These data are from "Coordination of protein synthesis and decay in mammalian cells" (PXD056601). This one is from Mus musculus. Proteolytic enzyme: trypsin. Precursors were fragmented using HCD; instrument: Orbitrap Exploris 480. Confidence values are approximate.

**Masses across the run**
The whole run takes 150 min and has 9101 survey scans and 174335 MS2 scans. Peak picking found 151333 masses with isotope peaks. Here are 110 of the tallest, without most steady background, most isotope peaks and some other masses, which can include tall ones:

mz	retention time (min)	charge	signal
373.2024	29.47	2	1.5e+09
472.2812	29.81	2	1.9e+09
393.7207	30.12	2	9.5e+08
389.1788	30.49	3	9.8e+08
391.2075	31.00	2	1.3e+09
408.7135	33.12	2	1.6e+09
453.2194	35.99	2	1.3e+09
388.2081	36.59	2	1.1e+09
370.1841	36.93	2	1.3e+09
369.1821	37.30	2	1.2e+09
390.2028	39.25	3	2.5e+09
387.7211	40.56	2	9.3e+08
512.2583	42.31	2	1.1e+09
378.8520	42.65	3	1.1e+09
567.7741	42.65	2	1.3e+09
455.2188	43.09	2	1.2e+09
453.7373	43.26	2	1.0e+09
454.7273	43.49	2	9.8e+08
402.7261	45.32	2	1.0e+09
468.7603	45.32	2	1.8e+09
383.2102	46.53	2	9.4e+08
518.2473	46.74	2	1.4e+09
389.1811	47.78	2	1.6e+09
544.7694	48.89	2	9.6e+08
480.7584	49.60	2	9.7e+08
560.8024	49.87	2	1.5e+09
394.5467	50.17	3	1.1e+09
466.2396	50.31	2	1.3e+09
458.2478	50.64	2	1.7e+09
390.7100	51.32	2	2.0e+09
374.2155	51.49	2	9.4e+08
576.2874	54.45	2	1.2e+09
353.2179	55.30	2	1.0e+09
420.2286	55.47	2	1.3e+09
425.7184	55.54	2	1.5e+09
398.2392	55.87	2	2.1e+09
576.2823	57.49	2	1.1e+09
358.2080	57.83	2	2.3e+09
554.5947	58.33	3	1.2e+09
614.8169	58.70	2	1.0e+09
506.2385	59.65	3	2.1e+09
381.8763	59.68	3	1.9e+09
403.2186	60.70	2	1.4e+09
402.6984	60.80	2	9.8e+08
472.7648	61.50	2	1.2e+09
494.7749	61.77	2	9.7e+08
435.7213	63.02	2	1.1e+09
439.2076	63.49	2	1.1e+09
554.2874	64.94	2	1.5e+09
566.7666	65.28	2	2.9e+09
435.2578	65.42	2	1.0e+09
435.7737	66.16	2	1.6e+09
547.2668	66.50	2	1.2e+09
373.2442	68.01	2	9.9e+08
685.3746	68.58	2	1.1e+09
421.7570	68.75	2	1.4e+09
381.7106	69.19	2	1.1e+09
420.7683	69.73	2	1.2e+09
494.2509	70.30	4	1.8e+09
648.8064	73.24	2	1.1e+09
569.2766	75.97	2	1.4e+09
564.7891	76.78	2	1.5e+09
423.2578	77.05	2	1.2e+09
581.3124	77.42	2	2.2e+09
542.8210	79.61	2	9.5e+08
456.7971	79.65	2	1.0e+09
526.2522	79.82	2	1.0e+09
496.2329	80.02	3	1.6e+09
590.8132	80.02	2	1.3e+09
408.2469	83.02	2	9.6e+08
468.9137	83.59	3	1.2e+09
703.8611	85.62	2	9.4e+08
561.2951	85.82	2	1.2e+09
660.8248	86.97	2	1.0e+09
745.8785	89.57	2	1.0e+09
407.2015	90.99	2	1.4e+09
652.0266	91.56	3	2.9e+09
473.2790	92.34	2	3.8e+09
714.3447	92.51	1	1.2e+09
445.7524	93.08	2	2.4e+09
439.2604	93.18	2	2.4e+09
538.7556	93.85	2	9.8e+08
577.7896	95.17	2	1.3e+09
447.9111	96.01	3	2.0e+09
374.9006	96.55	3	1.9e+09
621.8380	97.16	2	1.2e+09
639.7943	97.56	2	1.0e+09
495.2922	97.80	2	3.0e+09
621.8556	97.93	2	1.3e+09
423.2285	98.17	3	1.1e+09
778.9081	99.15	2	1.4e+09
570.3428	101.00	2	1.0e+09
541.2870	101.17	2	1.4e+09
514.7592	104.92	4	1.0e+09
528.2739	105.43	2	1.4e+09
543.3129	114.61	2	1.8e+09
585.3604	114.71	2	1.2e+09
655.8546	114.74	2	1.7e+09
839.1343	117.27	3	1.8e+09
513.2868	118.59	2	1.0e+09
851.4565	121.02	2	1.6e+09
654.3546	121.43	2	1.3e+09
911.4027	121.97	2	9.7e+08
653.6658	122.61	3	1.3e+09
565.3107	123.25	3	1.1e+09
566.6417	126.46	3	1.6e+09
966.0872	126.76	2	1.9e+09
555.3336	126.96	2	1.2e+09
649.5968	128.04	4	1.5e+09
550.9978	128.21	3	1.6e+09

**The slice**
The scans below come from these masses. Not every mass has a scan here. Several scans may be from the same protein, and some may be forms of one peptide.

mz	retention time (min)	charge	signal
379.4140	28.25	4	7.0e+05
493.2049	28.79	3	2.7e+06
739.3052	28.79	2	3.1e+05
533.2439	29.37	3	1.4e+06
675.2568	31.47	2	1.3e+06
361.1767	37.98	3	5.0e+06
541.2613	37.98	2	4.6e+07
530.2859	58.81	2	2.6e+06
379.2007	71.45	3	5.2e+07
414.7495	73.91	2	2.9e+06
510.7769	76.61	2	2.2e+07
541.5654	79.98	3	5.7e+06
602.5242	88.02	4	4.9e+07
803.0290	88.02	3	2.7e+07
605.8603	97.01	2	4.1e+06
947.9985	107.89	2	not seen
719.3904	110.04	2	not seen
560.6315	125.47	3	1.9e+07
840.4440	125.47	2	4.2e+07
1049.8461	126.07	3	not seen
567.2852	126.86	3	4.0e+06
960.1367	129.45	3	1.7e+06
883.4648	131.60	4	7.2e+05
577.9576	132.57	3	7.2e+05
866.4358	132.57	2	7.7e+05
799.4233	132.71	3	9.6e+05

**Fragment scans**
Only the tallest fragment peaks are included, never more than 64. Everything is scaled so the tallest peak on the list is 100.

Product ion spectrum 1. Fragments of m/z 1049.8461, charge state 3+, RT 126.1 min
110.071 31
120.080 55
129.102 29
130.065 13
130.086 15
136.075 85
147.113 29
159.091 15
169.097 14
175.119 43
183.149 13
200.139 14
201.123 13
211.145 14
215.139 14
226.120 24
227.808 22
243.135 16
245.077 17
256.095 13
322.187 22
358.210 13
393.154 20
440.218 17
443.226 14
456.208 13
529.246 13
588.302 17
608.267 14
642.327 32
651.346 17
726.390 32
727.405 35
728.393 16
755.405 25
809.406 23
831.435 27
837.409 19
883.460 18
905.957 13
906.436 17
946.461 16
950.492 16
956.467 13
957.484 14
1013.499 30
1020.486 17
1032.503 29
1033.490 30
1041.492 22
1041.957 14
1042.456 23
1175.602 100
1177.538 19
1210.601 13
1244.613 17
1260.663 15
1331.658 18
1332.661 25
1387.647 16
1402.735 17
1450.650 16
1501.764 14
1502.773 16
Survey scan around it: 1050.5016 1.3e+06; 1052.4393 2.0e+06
Call: EGSLSPASVSSDTLSDLGISGLQDGLAFHMR, probability 0.60 / other, probability 0.40
Ions assigned:
110.071: imm(H)
120.080: imm(F)
175.119: y1+
256.095: b3-H2O+
443.226: y3+
456.208: b5-H2O+
529.246: y9-NH3++
831.435: y7+
946.461: y8+
1244.613: y11+
1331.658: b14+
1332.661: b14+ M+1
1501.764: y14+
1502.773: y14+ M+1

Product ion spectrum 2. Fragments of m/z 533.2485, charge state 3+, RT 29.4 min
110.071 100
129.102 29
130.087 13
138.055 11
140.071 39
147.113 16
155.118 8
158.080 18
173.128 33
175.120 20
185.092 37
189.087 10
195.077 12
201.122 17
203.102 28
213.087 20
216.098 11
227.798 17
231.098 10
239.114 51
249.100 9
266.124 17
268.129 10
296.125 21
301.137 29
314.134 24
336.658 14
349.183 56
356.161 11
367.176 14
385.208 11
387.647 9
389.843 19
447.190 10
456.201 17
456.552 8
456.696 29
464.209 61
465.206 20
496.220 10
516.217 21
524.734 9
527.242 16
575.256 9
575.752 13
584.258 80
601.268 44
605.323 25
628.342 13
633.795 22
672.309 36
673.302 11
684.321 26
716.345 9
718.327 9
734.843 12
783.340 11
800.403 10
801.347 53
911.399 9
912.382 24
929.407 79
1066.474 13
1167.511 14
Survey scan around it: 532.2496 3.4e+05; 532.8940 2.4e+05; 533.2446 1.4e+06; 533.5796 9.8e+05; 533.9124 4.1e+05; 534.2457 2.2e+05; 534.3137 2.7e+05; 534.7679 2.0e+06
Call: ETTVTHQEAHDSSR, probability 0.90
Ions assigned:
110.071: imm(H)
173.128: int TV-CO
175.120: y1+
201.122: int TV
203.102: a2+
213.087: b2-H2O+
231.098: b2+
239.114: int TH
266.124: int HQ
301.137: y5++
314.134: b3-H2O+
336.658: y6++
349.183: y3+
367.176: int THQ
447.190: y4-NH3+
456.201: y8-H2O++
456.552: y12+++
456.696: y8-NH3++
464.209: y4+
465.206: y8++
524.734: y9-H2O++
527.242: precursor-H2O+++
575.256: y10-H2O++
575.752: y10-NH3++
584.258: y10++
601.268: y5+
633.795: y11++
672.309: y6+
684.321: y12++
734.843: y13++
783.340: y7-H2O+
801.347: y7+
911.399: y8-H2O+
912.382: y8-NH3+
929.407: y8+
1066.474: y9+
1167.511: y10+

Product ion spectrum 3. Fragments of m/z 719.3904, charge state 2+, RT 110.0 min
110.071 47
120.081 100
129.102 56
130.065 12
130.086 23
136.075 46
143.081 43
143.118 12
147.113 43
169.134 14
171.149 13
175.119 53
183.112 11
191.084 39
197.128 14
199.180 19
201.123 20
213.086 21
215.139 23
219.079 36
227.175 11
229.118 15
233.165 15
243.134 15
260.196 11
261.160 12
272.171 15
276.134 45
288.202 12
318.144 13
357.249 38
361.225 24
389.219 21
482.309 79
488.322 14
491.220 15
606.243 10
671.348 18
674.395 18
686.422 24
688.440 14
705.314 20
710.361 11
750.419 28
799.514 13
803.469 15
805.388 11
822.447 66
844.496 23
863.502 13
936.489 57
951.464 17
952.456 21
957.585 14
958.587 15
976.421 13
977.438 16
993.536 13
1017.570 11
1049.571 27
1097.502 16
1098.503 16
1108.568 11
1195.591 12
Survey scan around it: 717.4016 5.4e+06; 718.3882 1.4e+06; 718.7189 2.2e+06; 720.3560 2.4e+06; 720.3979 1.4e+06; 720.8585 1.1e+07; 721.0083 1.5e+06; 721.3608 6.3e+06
Call: AGFLINPQDPIPR, probability 0.90
Ions assigned:
120.081: imm(F)
175.119: y1+
272.171: y2+
276.134: b3+
361.225: a4+
389.219: b4+
482.309: y4+
822.447: y7+
936.489: y8+
1049.571: y9+

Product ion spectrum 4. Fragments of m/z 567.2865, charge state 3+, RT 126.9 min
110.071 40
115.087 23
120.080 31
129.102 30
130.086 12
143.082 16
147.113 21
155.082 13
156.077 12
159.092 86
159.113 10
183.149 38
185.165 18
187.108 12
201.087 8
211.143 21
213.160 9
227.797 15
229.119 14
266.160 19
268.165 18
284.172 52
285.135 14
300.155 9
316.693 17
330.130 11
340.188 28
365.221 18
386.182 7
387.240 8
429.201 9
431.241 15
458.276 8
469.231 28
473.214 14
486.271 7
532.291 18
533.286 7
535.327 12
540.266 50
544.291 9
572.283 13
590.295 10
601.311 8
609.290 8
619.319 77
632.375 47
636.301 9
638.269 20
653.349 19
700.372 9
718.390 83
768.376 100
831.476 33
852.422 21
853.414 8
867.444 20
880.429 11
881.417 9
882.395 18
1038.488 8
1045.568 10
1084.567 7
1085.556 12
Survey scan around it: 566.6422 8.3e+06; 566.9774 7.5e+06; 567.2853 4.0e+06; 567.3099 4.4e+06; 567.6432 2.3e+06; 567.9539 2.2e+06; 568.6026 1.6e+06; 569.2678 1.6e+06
Call: AAGVSVEPFWPGLFAK with an aluminium ion in place of three protons (+23.958 Da) (unlocalised), probability 0.40 / other, probability 0.60
Ions assigned:
115.087: a2+
120.080: imm(F)
129.102: y1-H2O+
130.086: y1-NH3+
143.082: b2+
147.113: y1+
159.092: imm(W)
268.165: y5++
316.693: y6++
365.221: y3+
486.271: int PGLFA
535.327: y5+
632.375: y6+
638.269: b7+
882.395: b9+
1045.568: y9-NH3+

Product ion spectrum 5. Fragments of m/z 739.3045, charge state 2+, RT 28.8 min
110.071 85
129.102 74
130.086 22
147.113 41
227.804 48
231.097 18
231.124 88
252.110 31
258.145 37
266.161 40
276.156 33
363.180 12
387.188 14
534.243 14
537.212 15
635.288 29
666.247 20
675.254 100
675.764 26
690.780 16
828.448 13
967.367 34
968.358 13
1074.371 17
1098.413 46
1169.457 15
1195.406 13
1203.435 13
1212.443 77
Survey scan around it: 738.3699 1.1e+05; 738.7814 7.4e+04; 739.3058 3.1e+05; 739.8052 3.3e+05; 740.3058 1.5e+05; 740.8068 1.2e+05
Call: KHNMC[Carbamidomethyl]GDTEEEK, probability 0.99
Ions assigned:
110.071: imm(H)
129.102: y1-H2O+
130.086: y1-NH3+
147.113: y1+
231.097: int TE
252.110: int HN
258.145: y2-H2O+
266.161: b2+
276.156: y2+
363.180: b3-NH3+
387.188: y3-H2O+
534.243: y4+
537.212: b9++
635.288: y5+
666.247: b11++
675.254: y11++
967.367: y8+
1098.413: y9+
1195.406: y10-NH3+
1212.443: y10+

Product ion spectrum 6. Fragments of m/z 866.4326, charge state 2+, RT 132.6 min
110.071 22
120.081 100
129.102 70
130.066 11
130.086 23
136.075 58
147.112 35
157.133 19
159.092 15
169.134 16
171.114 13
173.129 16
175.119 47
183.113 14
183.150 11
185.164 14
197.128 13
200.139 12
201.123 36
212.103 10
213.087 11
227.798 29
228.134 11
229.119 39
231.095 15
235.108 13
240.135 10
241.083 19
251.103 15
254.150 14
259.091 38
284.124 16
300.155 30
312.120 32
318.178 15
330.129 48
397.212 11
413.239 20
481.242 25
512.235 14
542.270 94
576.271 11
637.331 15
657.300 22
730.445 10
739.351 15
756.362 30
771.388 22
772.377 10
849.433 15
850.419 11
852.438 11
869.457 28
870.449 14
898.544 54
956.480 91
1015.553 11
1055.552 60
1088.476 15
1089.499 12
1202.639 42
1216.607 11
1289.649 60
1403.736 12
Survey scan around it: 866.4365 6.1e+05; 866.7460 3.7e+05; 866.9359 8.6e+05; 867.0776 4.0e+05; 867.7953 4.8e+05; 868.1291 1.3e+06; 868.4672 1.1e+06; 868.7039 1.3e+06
Call: EEALSFVSLVDGYFR, probability 0.99
Ions assigned:
120.081: imm(F)
136.075: imm(Y)
173.129: int LS-CO
175.119: y1+
183.113: int LS-H2O
201.123: int LS
231.095: a2+
235.108: int SF
241.083: b2-H2O+
259.091: b2+
312.120: b3-H2O+
330.129: b3+
512.235: b5-H2O+
542.270: y4+
657.300: y5+
739.351: y6-NH3+
756.362: y6+
852.438: y7-NH3+
869.457: y7+
956.480: y8+
1055.552: y9+
1202.639: y10+
1289.649: y11+

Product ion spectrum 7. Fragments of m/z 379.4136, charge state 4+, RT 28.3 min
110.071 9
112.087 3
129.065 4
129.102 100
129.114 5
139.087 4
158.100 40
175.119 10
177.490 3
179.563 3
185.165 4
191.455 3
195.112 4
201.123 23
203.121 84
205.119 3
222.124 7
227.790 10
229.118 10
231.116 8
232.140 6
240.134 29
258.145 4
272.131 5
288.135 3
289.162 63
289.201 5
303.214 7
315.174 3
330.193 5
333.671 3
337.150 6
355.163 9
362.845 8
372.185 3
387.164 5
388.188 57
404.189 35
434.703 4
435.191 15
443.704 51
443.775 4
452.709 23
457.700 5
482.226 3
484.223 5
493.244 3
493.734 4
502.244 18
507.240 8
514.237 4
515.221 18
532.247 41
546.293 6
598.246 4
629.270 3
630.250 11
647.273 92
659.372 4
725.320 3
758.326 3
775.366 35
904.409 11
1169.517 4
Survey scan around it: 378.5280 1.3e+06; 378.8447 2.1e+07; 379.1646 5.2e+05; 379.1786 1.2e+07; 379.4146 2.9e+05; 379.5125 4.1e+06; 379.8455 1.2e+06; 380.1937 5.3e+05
Call: unassigned

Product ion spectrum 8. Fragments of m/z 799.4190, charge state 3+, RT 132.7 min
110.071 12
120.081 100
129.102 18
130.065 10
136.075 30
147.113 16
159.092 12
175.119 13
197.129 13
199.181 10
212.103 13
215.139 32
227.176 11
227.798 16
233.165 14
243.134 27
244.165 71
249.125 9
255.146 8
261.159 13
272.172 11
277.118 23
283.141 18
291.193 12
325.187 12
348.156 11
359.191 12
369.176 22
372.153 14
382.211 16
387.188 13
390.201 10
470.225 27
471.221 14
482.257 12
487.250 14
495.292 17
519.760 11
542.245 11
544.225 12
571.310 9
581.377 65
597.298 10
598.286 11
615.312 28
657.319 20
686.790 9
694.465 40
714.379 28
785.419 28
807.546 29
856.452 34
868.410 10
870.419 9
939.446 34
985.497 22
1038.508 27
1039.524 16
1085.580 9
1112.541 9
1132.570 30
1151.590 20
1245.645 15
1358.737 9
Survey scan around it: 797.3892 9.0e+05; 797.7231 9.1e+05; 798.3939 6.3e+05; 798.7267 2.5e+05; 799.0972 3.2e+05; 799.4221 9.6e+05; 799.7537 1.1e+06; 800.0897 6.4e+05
Call: LEEGDLPNAVLLFEAAVQQDPK, probability 0.99
Ions assigned:
120.081: imm(F)
129.102: y1-H2O+
147.113: y1+
199.181: int LL-CO
212.103: int PN
215.139: a2+
227.176: int LL
233.165: int LF-CO
243.134: b2+
244.165: y2+
249.125: int FE-CO
261.159: int LF
277.118: int FE
283.141: int PNA
325.187: int LPN
348.156: int FEA
359.191: y3+
372.153: int QQD
382.211: int PNAV
390.201: int LFE
470.225: y4-NH3+
471.221: int VQQD
487.250: y4+
495.292: int PNAVL
544.225: b5+
597.298: y5-H2O+
598.286: y5-NH3+
615.312: y5+
657.319: b6+
714.379: y6+
785.419: y7+
856.452: y8+
868.410: b8+
939.446: b9+
985.497: y9+
1038.508: b10+
1132.570: y10+
1151.590: b11+
1245.645: y11+
1358.737: y12+

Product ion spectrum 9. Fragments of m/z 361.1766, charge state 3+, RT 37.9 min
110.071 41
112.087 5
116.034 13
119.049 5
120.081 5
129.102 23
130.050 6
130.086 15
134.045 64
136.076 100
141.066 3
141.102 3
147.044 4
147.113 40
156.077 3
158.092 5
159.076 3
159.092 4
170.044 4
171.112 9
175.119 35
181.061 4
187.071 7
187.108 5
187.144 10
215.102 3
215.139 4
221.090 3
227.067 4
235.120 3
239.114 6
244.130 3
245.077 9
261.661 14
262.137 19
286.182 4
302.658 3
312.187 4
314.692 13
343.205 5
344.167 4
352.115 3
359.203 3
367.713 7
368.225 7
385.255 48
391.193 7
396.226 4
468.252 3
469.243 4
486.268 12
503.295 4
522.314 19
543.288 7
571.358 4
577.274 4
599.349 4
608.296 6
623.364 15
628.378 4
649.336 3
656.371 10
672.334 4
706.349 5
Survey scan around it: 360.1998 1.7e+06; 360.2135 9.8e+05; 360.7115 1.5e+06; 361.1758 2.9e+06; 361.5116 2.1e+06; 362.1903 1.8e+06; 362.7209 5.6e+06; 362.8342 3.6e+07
Call: KKNDIYGED, probability 0.95
Ions assigned:
116.034: y1-H2O+
129.102: b2++
134.045: y1+
136.076: imm(Y)
235.120: b4-NH3++
245.077: y2-H2O+
468.252: b4-H2O+
469.243: b4-NH3+
486.268: b4+
571.358: a5+
599.349: b5+

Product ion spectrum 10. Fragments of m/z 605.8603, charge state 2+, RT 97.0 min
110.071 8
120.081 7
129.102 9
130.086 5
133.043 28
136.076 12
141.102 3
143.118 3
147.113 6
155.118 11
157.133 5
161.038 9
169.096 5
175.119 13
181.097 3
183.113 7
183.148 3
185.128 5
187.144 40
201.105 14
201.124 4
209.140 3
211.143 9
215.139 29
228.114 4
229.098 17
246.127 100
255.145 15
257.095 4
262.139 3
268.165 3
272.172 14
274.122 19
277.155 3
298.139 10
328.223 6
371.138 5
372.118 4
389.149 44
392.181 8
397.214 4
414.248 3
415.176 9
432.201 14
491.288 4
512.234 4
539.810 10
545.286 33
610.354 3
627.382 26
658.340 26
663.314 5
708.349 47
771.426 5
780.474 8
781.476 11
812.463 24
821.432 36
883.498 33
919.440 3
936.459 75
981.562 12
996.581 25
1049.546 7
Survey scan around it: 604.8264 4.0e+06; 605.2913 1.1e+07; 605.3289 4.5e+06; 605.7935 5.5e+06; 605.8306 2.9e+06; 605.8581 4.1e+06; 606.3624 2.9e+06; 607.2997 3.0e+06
Call: TLLAGQPELLR, probability 0.99
Ions assigned:
175.119: y1+
187.144: a2+
215.139: b2+
328.223: b3+
610.354: y5-NH3+
627.382: y5+
812.463: y7+
883.498: y8+
996.581: y9+
Likely interfering peptide: C[Carbamidomethyl]LDLYLC[Carbamidomethyl]PR, 2+, precursor 605.29. Ions: y2+ 272.172, b2+ 274.122, b3+ 389.149, y3+ 432.201, y4+ 545.286, y5+ 708.349, y6+ 821.432, y7+ 936.459, y8+ 1049.546

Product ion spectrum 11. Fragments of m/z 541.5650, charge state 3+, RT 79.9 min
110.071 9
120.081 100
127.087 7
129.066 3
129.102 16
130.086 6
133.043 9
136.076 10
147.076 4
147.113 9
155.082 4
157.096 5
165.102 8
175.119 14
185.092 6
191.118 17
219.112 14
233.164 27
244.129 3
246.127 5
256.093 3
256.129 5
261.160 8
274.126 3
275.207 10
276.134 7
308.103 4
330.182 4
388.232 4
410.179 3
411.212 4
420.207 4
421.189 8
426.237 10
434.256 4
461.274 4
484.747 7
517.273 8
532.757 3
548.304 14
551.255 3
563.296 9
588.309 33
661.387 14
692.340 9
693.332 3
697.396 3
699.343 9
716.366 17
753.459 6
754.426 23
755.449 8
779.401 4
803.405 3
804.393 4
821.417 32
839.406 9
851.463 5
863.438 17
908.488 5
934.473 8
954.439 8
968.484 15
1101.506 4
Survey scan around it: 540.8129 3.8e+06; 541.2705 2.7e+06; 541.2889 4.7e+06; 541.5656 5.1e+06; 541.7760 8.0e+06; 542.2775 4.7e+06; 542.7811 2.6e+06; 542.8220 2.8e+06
Call: M[Oxidation]TGSEFDFEEMKR, probability 0.99
Ions assigned:
120.081: imm(F)
175.119: y1+
185.092: b2-CH4SO+
420.207: y6++
434.256: y3+
551.255: y8++
563.296: y4+
692.340: y5+
839.406: y6+
954.439: y7+
1101.506: y8+
Likely interfering peptide: FAFQAEVNR, 2+, precursor 541.27. Ions: b2+ 219.112, y3+ 388.232, y4+ 517.273, y5+ 588.309, y6+ 716.366, y7+ 863.438, y8+ 934.473

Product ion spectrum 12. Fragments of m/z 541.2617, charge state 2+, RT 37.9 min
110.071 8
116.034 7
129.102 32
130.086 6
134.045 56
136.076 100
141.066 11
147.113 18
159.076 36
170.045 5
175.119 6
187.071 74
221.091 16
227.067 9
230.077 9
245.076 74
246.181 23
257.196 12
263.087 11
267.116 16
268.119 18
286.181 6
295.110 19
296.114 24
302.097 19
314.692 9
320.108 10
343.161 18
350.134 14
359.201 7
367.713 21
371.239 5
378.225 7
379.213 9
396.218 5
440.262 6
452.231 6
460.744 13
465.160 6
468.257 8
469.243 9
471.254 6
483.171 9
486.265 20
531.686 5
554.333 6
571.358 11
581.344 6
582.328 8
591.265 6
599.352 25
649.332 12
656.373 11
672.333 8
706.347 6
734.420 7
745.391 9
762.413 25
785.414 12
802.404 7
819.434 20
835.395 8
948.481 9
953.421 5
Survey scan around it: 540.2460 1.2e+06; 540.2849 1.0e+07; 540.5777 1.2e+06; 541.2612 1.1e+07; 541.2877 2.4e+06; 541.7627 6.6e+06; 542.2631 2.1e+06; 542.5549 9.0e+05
The same neutral mass as scan 9, in a different charge state and at about the same time. The peaks in common include scan 9's b4+, b5+ and y1+.
Call: KKNDIYGED, probability 0.99
Ions assigned:
116.034: y1-H2O+
134.045: y1+
136.076: imm(Y)
159.076: int GE-CO
187.071: int GE
221.091: int YG
230.077: int ND
245.076: y2-H2O+
257.196: b2+
263.087: y2+
302.097: y3-H2O+
320.108: y3+
343.161: int NDI
350.134: int YGE
371.239: b3+
465.160: y4-H2O+
468.257: b4-H2O+
469.243: b4-NH3+
471.254: int KNDI
483.171: y4+
486.265: b4+
571.358: a5+
581.344: b5-H2O+
582.328: b5-NH3+
599.352: b5+
734.420: a6+
745.391: b6-NH3+
762.413: b6+
802.404: b7-NH3+
819.434: b7+
948.481: b8+
953.421: y8+

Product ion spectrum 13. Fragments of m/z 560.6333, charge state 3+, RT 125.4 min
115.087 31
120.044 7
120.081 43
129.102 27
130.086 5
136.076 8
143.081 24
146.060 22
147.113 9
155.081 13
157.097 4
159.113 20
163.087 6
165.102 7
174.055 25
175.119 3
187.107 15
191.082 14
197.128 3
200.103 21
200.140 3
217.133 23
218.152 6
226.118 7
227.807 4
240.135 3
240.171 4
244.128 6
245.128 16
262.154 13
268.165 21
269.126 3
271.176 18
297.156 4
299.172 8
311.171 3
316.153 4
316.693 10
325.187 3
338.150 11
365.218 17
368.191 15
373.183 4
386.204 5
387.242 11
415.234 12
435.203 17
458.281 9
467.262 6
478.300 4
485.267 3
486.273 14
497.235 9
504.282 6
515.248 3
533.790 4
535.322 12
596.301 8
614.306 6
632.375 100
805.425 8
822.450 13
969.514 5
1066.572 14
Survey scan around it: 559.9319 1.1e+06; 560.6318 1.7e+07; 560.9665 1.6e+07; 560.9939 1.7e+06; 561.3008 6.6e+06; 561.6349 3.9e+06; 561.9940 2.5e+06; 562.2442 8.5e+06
Call: AAGVSVEPFW[Trp->Kynurenin]PGLFAK, probability 0.90
Ions assigned:
115.087: a2+
120.081: imm(F)
129.102: y1-H2O+
130.086: y1-NH3+
143.081: b2+
147.113: y1+
155.081: int PG
157.097: int GV
159.113: int VS-CO
187.107: int VS
200.103: b3+
200.140: y2-H2O+
217.133: int PF-CO
218.152: y2+
226.118: int GVS-H2O
244.128: int GVS
245.128: int PF
268.165: y5++
271.176: a4+
299.172: b4+
316.693: y6++
338.150: int FW[Trp->Kynurenin]
365.218: y3+
368.191: b5-H2O+
386.204: b5+
415.234: int PGLF
435.203: int PFW[Trp->Kynurenin]
467.262: b6-H2O+
478.300: y4+
485.267: b6+
486.273: int PGLFA
533.790: y9++
535.322: y5+
596.301: b7-H2O+
614.306: b7+
632.375: y6+
805.425: y7-NH3+
822.450: y7+
969.514: y8+
1066.572: y9+

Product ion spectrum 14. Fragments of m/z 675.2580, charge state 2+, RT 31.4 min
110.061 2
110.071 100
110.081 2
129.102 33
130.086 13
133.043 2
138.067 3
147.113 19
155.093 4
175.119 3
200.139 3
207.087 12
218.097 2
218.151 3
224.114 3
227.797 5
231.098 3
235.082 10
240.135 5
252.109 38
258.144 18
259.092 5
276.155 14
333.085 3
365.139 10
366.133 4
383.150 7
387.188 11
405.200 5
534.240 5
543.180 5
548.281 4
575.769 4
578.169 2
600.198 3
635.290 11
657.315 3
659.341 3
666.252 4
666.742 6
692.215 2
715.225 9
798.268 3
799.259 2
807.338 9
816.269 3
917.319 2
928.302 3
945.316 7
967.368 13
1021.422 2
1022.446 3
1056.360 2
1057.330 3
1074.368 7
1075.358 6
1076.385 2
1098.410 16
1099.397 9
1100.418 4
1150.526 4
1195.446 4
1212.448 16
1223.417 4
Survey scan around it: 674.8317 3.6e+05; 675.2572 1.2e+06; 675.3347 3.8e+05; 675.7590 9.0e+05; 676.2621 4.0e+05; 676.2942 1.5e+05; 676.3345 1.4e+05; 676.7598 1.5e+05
Against scan 5, this peptide measures about 128.09 Da lighter. Shared peaks include that scan's y1+, y2+, y4+, y5+, y8+, y9+ and y10+.
Call: HNMC[Carbamidomethyl]GDTEEEK, probability 0.99
Ions assigned:
110.071: imm(H)
129.102: y1-H2O+
130.086: y1-NH3+
133.043: imm(C(cam))
147.113: y1+
224.114: a2+
231.098: int TE
235.082: b2-NH3+
252.109: b2+
258.144: y2-H2O+
259.092: int EE
276.155: y2+
333.085: int C[Carbamidomethyl]GD
365.139: b3-H2O+
383.150: b3+
387.188: y3-H2O+
405.200: y3+
534.240: y4+
543.180: b4+
600.198: b5+
635.290: y5+
666.252: precursor-H2O++
666.742: precursor-NH3++
715.225: b6+
798.268: b7-H2O+
799.259: b7-NH3+
807.338: y7+
816.269: b7+
917.319: a8+
928.302: b8-NH3+
945.316: b8+
967.368: y8+
1056.360: b9-H2O+
1057.330: b9-NH3+
1074.368: b9+
1098.410: y9+
1212.448: y10+

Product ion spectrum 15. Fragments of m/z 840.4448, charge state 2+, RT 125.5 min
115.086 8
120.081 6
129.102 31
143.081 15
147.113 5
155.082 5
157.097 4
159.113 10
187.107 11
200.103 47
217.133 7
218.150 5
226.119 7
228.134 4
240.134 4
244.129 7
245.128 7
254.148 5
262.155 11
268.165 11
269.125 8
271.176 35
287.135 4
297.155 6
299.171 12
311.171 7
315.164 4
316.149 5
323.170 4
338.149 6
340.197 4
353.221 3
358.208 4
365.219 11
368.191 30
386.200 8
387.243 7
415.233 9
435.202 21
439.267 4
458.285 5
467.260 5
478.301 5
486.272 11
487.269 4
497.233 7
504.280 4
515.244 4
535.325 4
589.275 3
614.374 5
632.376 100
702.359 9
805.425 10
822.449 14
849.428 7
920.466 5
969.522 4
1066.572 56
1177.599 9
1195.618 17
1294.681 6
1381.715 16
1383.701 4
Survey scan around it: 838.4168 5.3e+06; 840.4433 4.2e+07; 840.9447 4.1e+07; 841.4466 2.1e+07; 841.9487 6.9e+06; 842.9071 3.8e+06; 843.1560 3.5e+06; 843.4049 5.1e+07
Same neutral mass as scan 13, at another charge and at about the same time. Shared peaks include scan 13's y2+, y3+, y4+, y5+, y6+, y7+, y8+ and y9+.
Call: AAGVSVEPFW[Trp->Kynurenin]PGLFAK, probability 0.90
Ions assigned:
115.086: a2+
120.081: imm(F)
129.102: y1-H2O+
143.081: b2+
147.113: y1+
155.082: int PG
157.097: int GV
159.113: int VS-CO
187.107: int VS
200.103: b3+
217.133: int PF-CO
218.150: y2+
226.119: int GVS-H2O
228.134: int AGV
244.129: int GVS
245.128: int PF
268.165: int PGL
271.176: a4+
299.171: b4+
315.164: int AGVS
316.149: int SVE
338.149: int FW[Trp->Kynurenin]
358.208: a5+
365.219: y3+
368.191: b5-H2O+
386.200: b5+
415.233: int PGLF
435.202: int PFW[Trp->Kynurenin]
467.260: b6-H2O+
478.301: y4+
486.272: int PGLFA
535.325: y5+
589.275: int PFW[Trp->Kynurenin]PG
632.376: y6+
702.359: int PFW[Trp->Kynurenin]PGL
805.425: y7-NH3+
822.449: y7+
969.522: y8+
1066.572: y9+
1177.599: y10-H2O+
1195.618: y10+
1294.681: y11+
1381.715: y12+

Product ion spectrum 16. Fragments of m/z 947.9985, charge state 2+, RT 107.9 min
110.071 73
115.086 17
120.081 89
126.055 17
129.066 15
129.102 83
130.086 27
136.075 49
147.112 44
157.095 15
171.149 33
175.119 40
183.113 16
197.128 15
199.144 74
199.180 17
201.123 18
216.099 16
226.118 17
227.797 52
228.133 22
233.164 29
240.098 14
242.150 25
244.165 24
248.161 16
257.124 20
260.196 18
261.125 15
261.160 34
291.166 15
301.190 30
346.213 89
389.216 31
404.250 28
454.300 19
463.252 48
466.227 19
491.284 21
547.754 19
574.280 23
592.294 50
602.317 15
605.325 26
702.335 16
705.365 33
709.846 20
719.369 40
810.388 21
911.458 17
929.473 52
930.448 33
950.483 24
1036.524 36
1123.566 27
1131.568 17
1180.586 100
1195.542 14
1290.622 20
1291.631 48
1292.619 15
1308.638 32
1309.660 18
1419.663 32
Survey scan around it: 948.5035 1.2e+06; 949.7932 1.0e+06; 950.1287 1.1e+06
Call: VVFLQQGSSPFLESQTK, probability 0.99
Ions assigned:
120.081: imm(F)
129.102: y1-H2O+
130.086: y1-NH3+
147.112: y1+
171.149: a2+
199.144: b2+
216.099: int SQ
233.164: int FL-CO
242.150: int LQ
248.161: y2+
257.124: int QQ
261.160: int FL
346.213: b3+
389.216: int FLQ
463.252: y4+
574.280: y5-H2O+
592.294: y5+
709.846: y13-H2O++
929.473: b9-NH3+
1036.524: y9+
1123.566: y10+
1180.586: y11+
1290.622: y12-H2O+
1291.631: y12-NH3+
1308.638: y12+
1419.663: y13-NH3+

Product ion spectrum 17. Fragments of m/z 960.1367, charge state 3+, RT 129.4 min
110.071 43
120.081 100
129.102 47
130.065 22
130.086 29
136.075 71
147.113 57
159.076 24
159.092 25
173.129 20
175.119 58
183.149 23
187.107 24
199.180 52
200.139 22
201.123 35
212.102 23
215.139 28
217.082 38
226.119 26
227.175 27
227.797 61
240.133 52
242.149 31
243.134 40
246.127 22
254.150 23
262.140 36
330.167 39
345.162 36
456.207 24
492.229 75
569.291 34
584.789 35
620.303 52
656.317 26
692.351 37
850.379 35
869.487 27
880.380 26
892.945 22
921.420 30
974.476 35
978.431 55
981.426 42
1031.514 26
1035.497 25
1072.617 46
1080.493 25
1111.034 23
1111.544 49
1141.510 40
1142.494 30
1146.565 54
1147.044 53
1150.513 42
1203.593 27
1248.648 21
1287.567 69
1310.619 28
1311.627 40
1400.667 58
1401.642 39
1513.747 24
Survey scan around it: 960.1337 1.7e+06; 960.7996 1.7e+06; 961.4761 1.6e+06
Call: ASVSELAC[Carbamidomethyl]IYSALILHDDEVTVTEDK, probability 0.99
Ions assigned:
110.071: imm(H)
129.102: y1-H2O+
130.086: y1-NH3+
136.075: imm(Y)
147.113: y1+
159.076: b2+
240.133: b3-H2O+
262.140: y2+
330.167: int SEL
456.207: b5-H2O+
492.229: y4+
569.291: b6-H2O+
692.351: y6+
892.945: y16++
974.476: y17++
1035.497: y9+
1111.034: y19++
1111.544: y19++ M+1
1146.565: y20++
1150.513: y10+
1287.567: y11+
1400.667: y12+
1513.747: y13+

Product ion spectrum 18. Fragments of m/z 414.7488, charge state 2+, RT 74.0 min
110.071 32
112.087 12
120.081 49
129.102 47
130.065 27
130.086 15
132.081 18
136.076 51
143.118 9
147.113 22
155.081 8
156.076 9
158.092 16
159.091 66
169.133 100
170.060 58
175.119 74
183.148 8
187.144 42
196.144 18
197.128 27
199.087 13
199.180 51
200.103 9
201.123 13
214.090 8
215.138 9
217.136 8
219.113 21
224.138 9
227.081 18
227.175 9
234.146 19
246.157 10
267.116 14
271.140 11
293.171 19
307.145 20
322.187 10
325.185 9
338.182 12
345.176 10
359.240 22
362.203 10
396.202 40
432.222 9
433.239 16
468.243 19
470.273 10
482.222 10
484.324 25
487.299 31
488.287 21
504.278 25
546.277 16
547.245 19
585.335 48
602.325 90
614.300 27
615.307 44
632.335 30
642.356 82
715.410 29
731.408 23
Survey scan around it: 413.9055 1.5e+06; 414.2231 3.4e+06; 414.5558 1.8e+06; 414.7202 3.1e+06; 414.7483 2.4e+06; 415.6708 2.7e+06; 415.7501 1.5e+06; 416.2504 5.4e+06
Call: LLDLQAR, probability 0.95
Ions assigned:
112.087: imm(R-NH3)
158.092: y1-NH3+
175.119: y1+
199.180: a2+
227.175: b2+
246.157: y2+
470.273: y4-NH3+
487.299: y4+
602.325: y5+
715.410: y6+

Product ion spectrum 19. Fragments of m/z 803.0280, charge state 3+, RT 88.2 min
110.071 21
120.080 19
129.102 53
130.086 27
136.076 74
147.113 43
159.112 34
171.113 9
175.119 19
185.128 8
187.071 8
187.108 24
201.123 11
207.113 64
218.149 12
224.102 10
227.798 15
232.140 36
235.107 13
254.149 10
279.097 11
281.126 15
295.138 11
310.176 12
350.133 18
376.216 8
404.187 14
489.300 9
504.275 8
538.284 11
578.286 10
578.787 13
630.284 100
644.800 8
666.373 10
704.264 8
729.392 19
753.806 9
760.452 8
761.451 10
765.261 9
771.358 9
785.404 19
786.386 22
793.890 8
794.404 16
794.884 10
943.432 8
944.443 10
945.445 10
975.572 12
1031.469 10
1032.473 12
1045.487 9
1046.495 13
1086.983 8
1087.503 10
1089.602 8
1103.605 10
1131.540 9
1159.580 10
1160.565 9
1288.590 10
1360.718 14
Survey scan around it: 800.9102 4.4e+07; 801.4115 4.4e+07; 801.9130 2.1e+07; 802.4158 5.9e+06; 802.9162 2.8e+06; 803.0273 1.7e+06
Call: AYDATTHFETTC[Carbamidomethyl]DDIKDIYK, probability 0.90
Ions assigned:
110.071: imm(H)
120.080: imm(F)
129.102: y1-H2O+
130.086: y1-NH3+
136.076: imm(Y)
147.113: y1+
207.113: a2+
235.107: b2+
310.176: y2+
350.133: b3+
538.284: y4+
666.373: y5+
761.451: y6-H2O+
943.432: y15++
1086.983: y18++

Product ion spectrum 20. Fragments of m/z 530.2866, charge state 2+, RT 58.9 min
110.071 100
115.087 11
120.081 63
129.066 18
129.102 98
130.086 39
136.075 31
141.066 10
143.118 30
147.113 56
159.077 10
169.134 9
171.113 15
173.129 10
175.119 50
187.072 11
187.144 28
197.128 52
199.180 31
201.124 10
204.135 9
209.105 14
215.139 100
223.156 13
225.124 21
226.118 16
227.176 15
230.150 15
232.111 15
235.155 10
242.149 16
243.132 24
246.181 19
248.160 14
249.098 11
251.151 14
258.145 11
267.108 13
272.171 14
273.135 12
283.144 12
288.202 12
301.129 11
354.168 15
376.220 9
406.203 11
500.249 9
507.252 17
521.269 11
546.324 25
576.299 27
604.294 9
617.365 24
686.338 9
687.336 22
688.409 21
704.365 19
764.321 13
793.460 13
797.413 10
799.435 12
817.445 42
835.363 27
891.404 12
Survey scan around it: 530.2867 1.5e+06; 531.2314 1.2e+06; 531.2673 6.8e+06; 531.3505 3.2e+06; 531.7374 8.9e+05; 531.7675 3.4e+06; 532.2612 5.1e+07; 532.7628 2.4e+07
Call: EIEAAGLQTK, probability 0.80 / ELLQSQDVK, probability 0.15
Ions assigned for the leading candidate:
129.102: y1-H2O+
130.086: y1-NH3+
147.113: y1+
215.139: a2+
225.124: b2-H2O+
230.150: y2-H2O+
242.149: int AGL
243.132: b2+
248.160: y2+
354.168: b3-H2O+
376.220: y3+
546.324: y5+
617.365: y6+
688.409: y7+
799.435: y8-H2O+
817.445: y8+

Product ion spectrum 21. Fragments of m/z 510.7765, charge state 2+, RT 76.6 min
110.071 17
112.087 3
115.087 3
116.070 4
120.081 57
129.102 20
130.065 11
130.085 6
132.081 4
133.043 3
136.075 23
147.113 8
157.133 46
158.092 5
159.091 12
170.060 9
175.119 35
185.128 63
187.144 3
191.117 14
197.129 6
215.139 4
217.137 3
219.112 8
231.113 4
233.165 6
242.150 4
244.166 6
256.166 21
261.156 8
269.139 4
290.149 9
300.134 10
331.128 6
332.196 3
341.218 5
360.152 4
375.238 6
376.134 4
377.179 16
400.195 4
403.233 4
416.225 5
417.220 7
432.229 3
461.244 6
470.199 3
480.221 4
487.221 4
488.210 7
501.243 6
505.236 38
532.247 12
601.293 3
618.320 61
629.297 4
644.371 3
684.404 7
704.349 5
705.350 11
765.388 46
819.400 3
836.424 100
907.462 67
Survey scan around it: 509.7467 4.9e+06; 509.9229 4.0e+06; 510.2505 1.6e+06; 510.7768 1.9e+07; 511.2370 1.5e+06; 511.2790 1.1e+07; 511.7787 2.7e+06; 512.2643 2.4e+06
Call: IAAFLQSDR, probability 0.99
Ions assigned:
112.087: imm(R-NH3)
120.081: imm(F)
157.133: a2+
158.092: y1-NH3+
175.119: y1+
185.128: b2+
191.117: int AF-CO
219.112: int AF
242.150: int LQ
256.166: b3+
290.149: y2+
332.196: int AFL
360.152: y3-NH3+
375.238: a4+
377.179: y3+
403.233: b4+
487.221: y4-H2O+
488.210: y4-NH3+
505.236: y4+
601.293: y5-NH3+
618.320: y5+
644.371: b6+
765.388: y6+
819.400: y7-NH3+
836.424: y7+
907.462: y8+

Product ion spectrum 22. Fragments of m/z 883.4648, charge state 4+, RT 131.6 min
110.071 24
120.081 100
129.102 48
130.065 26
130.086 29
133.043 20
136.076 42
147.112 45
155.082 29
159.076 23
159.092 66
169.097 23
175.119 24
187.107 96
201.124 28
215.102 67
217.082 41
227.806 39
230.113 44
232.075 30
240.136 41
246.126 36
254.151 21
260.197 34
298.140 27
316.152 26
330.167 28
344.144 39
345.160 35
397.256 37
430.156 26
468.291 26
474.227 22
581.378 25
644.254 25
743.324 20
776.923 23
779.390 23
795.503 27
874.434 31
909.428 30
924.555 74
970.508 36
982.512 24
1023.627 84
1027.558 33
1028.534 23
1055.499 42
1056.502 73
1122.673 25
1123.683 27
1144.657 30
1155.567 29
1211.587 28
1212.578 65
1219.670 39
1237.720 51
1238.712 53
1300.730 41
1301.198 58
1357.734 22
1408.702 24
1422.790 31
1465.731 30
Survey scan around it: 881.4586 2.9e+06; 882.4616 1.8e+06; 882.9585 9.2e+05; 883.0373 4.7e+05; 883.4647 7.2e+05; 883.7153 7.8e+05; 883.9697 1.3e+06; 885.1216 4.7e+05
Against scan 17, this peptide measures about 652.44 Da heavier. Recurring here: scan 17's b2+ and y1+. Shifted by that mass: that scan's y4+ to 1144.657 (y10+ here).
Call: ASVSELAC[Carbamidomethyl]IYSALILHDDEVTVTEDKINALIK, probability 0.60 / other, probability 0.40
Ions assigned:
110.071: imm(H)
129.102: y1-H2O+
130.086: y1-NH3+
133.043: imm(C(cam))
136.076: imm(Y)
147.112: y1+
159.076: b2+
240.136: b3-H2O+
260.197: y2+
970.508: y17++
1144.657: y10+

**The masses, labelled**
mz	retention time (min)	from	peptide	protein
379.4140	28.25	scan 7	unknown	-
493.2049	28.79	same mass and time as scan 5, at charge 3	KHNMC[Carbamidomethyl]GDTEEEK	Gstm5
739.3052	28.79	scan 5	KHNMC[Carbamidomethyl]GDTEEEK	Gstm5
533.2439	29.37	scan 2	ETTVTHQEAHDSSR	Hax1
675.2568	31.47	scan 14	HNMC[Carbamidomethyl]GDTEEEK	Gstm5
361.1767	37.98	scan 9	KKNDIYGED	Gdi2
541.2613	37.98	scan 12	KKNDIYGED	Gdi2
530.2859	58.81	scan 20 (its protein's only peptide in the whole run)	EIEAAGLQTK (uncertain)	Cenpe, if the peptide is right (rests on one peptide)
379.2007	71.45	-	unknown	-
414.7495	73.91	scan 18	LLDLQAR	Syne3
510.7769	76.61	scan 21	IAAFLQSDR	Gstm5
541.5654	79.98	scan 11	M[Oxidation]TGSEFDFEEMKR	Gdi2
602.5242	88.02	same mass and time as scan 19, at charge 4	AYDATTHFETTC[Carbamidomethyl]DDIKDIYK	Gdi2
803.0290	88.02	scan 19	AYDATTHFETTC[Carbamidomethyl]DDIKDIYK	Gdi2
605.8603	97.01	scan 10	TLLAGQPELLR	Hgh1
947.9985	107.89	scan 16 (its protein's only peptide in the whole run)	VVFLQQGSSPFLESQTK	Epb41l3 (rests on one peptide)
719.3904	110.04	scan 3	AGFLINPQDPIPR	Syne3
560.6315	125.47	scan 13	AAGVSVEPFW[Trp->Kynurenin]PGLFAK	Rplp1
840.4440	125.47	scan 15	AAGVSVEPFW[Trp->Kynurenin]PGLFAK	Rplp1
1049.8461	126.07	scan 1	EGSLSPASVSSDTLSDLGISGLQDGLAFHMR (uncertain)	Acaca, if the peptide is right
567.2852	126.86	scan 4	AAGVSVEPFWPGLFAK and an aluminium ion in place of three protons (+23.958 Da), position not fixed by the fragments (only a guess)	Rplp1, if the peptide is right
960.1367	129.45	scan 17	ASVSELAC[Carbamidomethyl]IYSALILHDDEVTVTEDK	Rplp1
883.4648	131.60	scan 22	ASVSELAC[Carbamidomethyl]IYSALILHDDEVTVTEDKINALIK (uncertain)	Rplp1, if the peptide is right
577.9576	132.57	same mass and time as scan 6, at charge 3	EEALSFVSLVDGYFR	Jak1
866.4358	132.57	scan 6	EEALSFVSLVDGYFR	Jak1
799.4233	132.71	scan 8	LEEGDLPNAVLLFEAAVQQDPK	Pex5

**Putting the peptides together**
- Scans 3 and 18: 2 peptides of Nesprin-3 (Syne3, Q4FZC9). These scans cover residues 563-569 and 775-787 of its 975 residues.
- Scans 5, 14 and 21: 3 peptides of Glutathione S-transferase Mu 5 (Gstm5, P48774). These scans cover residues 86-97 and 197-205 of its 224 residues.
- Scans 9, 11, 12 and 19: 3 peptides of Rab GDP dissociation inhibitor beta (Gdi2, Q61598). These scans cover residues 403-422 and 424-445 of its 445 residues.
- Scans 13, 15 and 17: 2 peptides of Large ribosomal subunit protein P1 (Rplp1, P47955). These scans cover residues 2-27 and 34-49 of its 114 residues. Scans 4 and 22 may belong here too.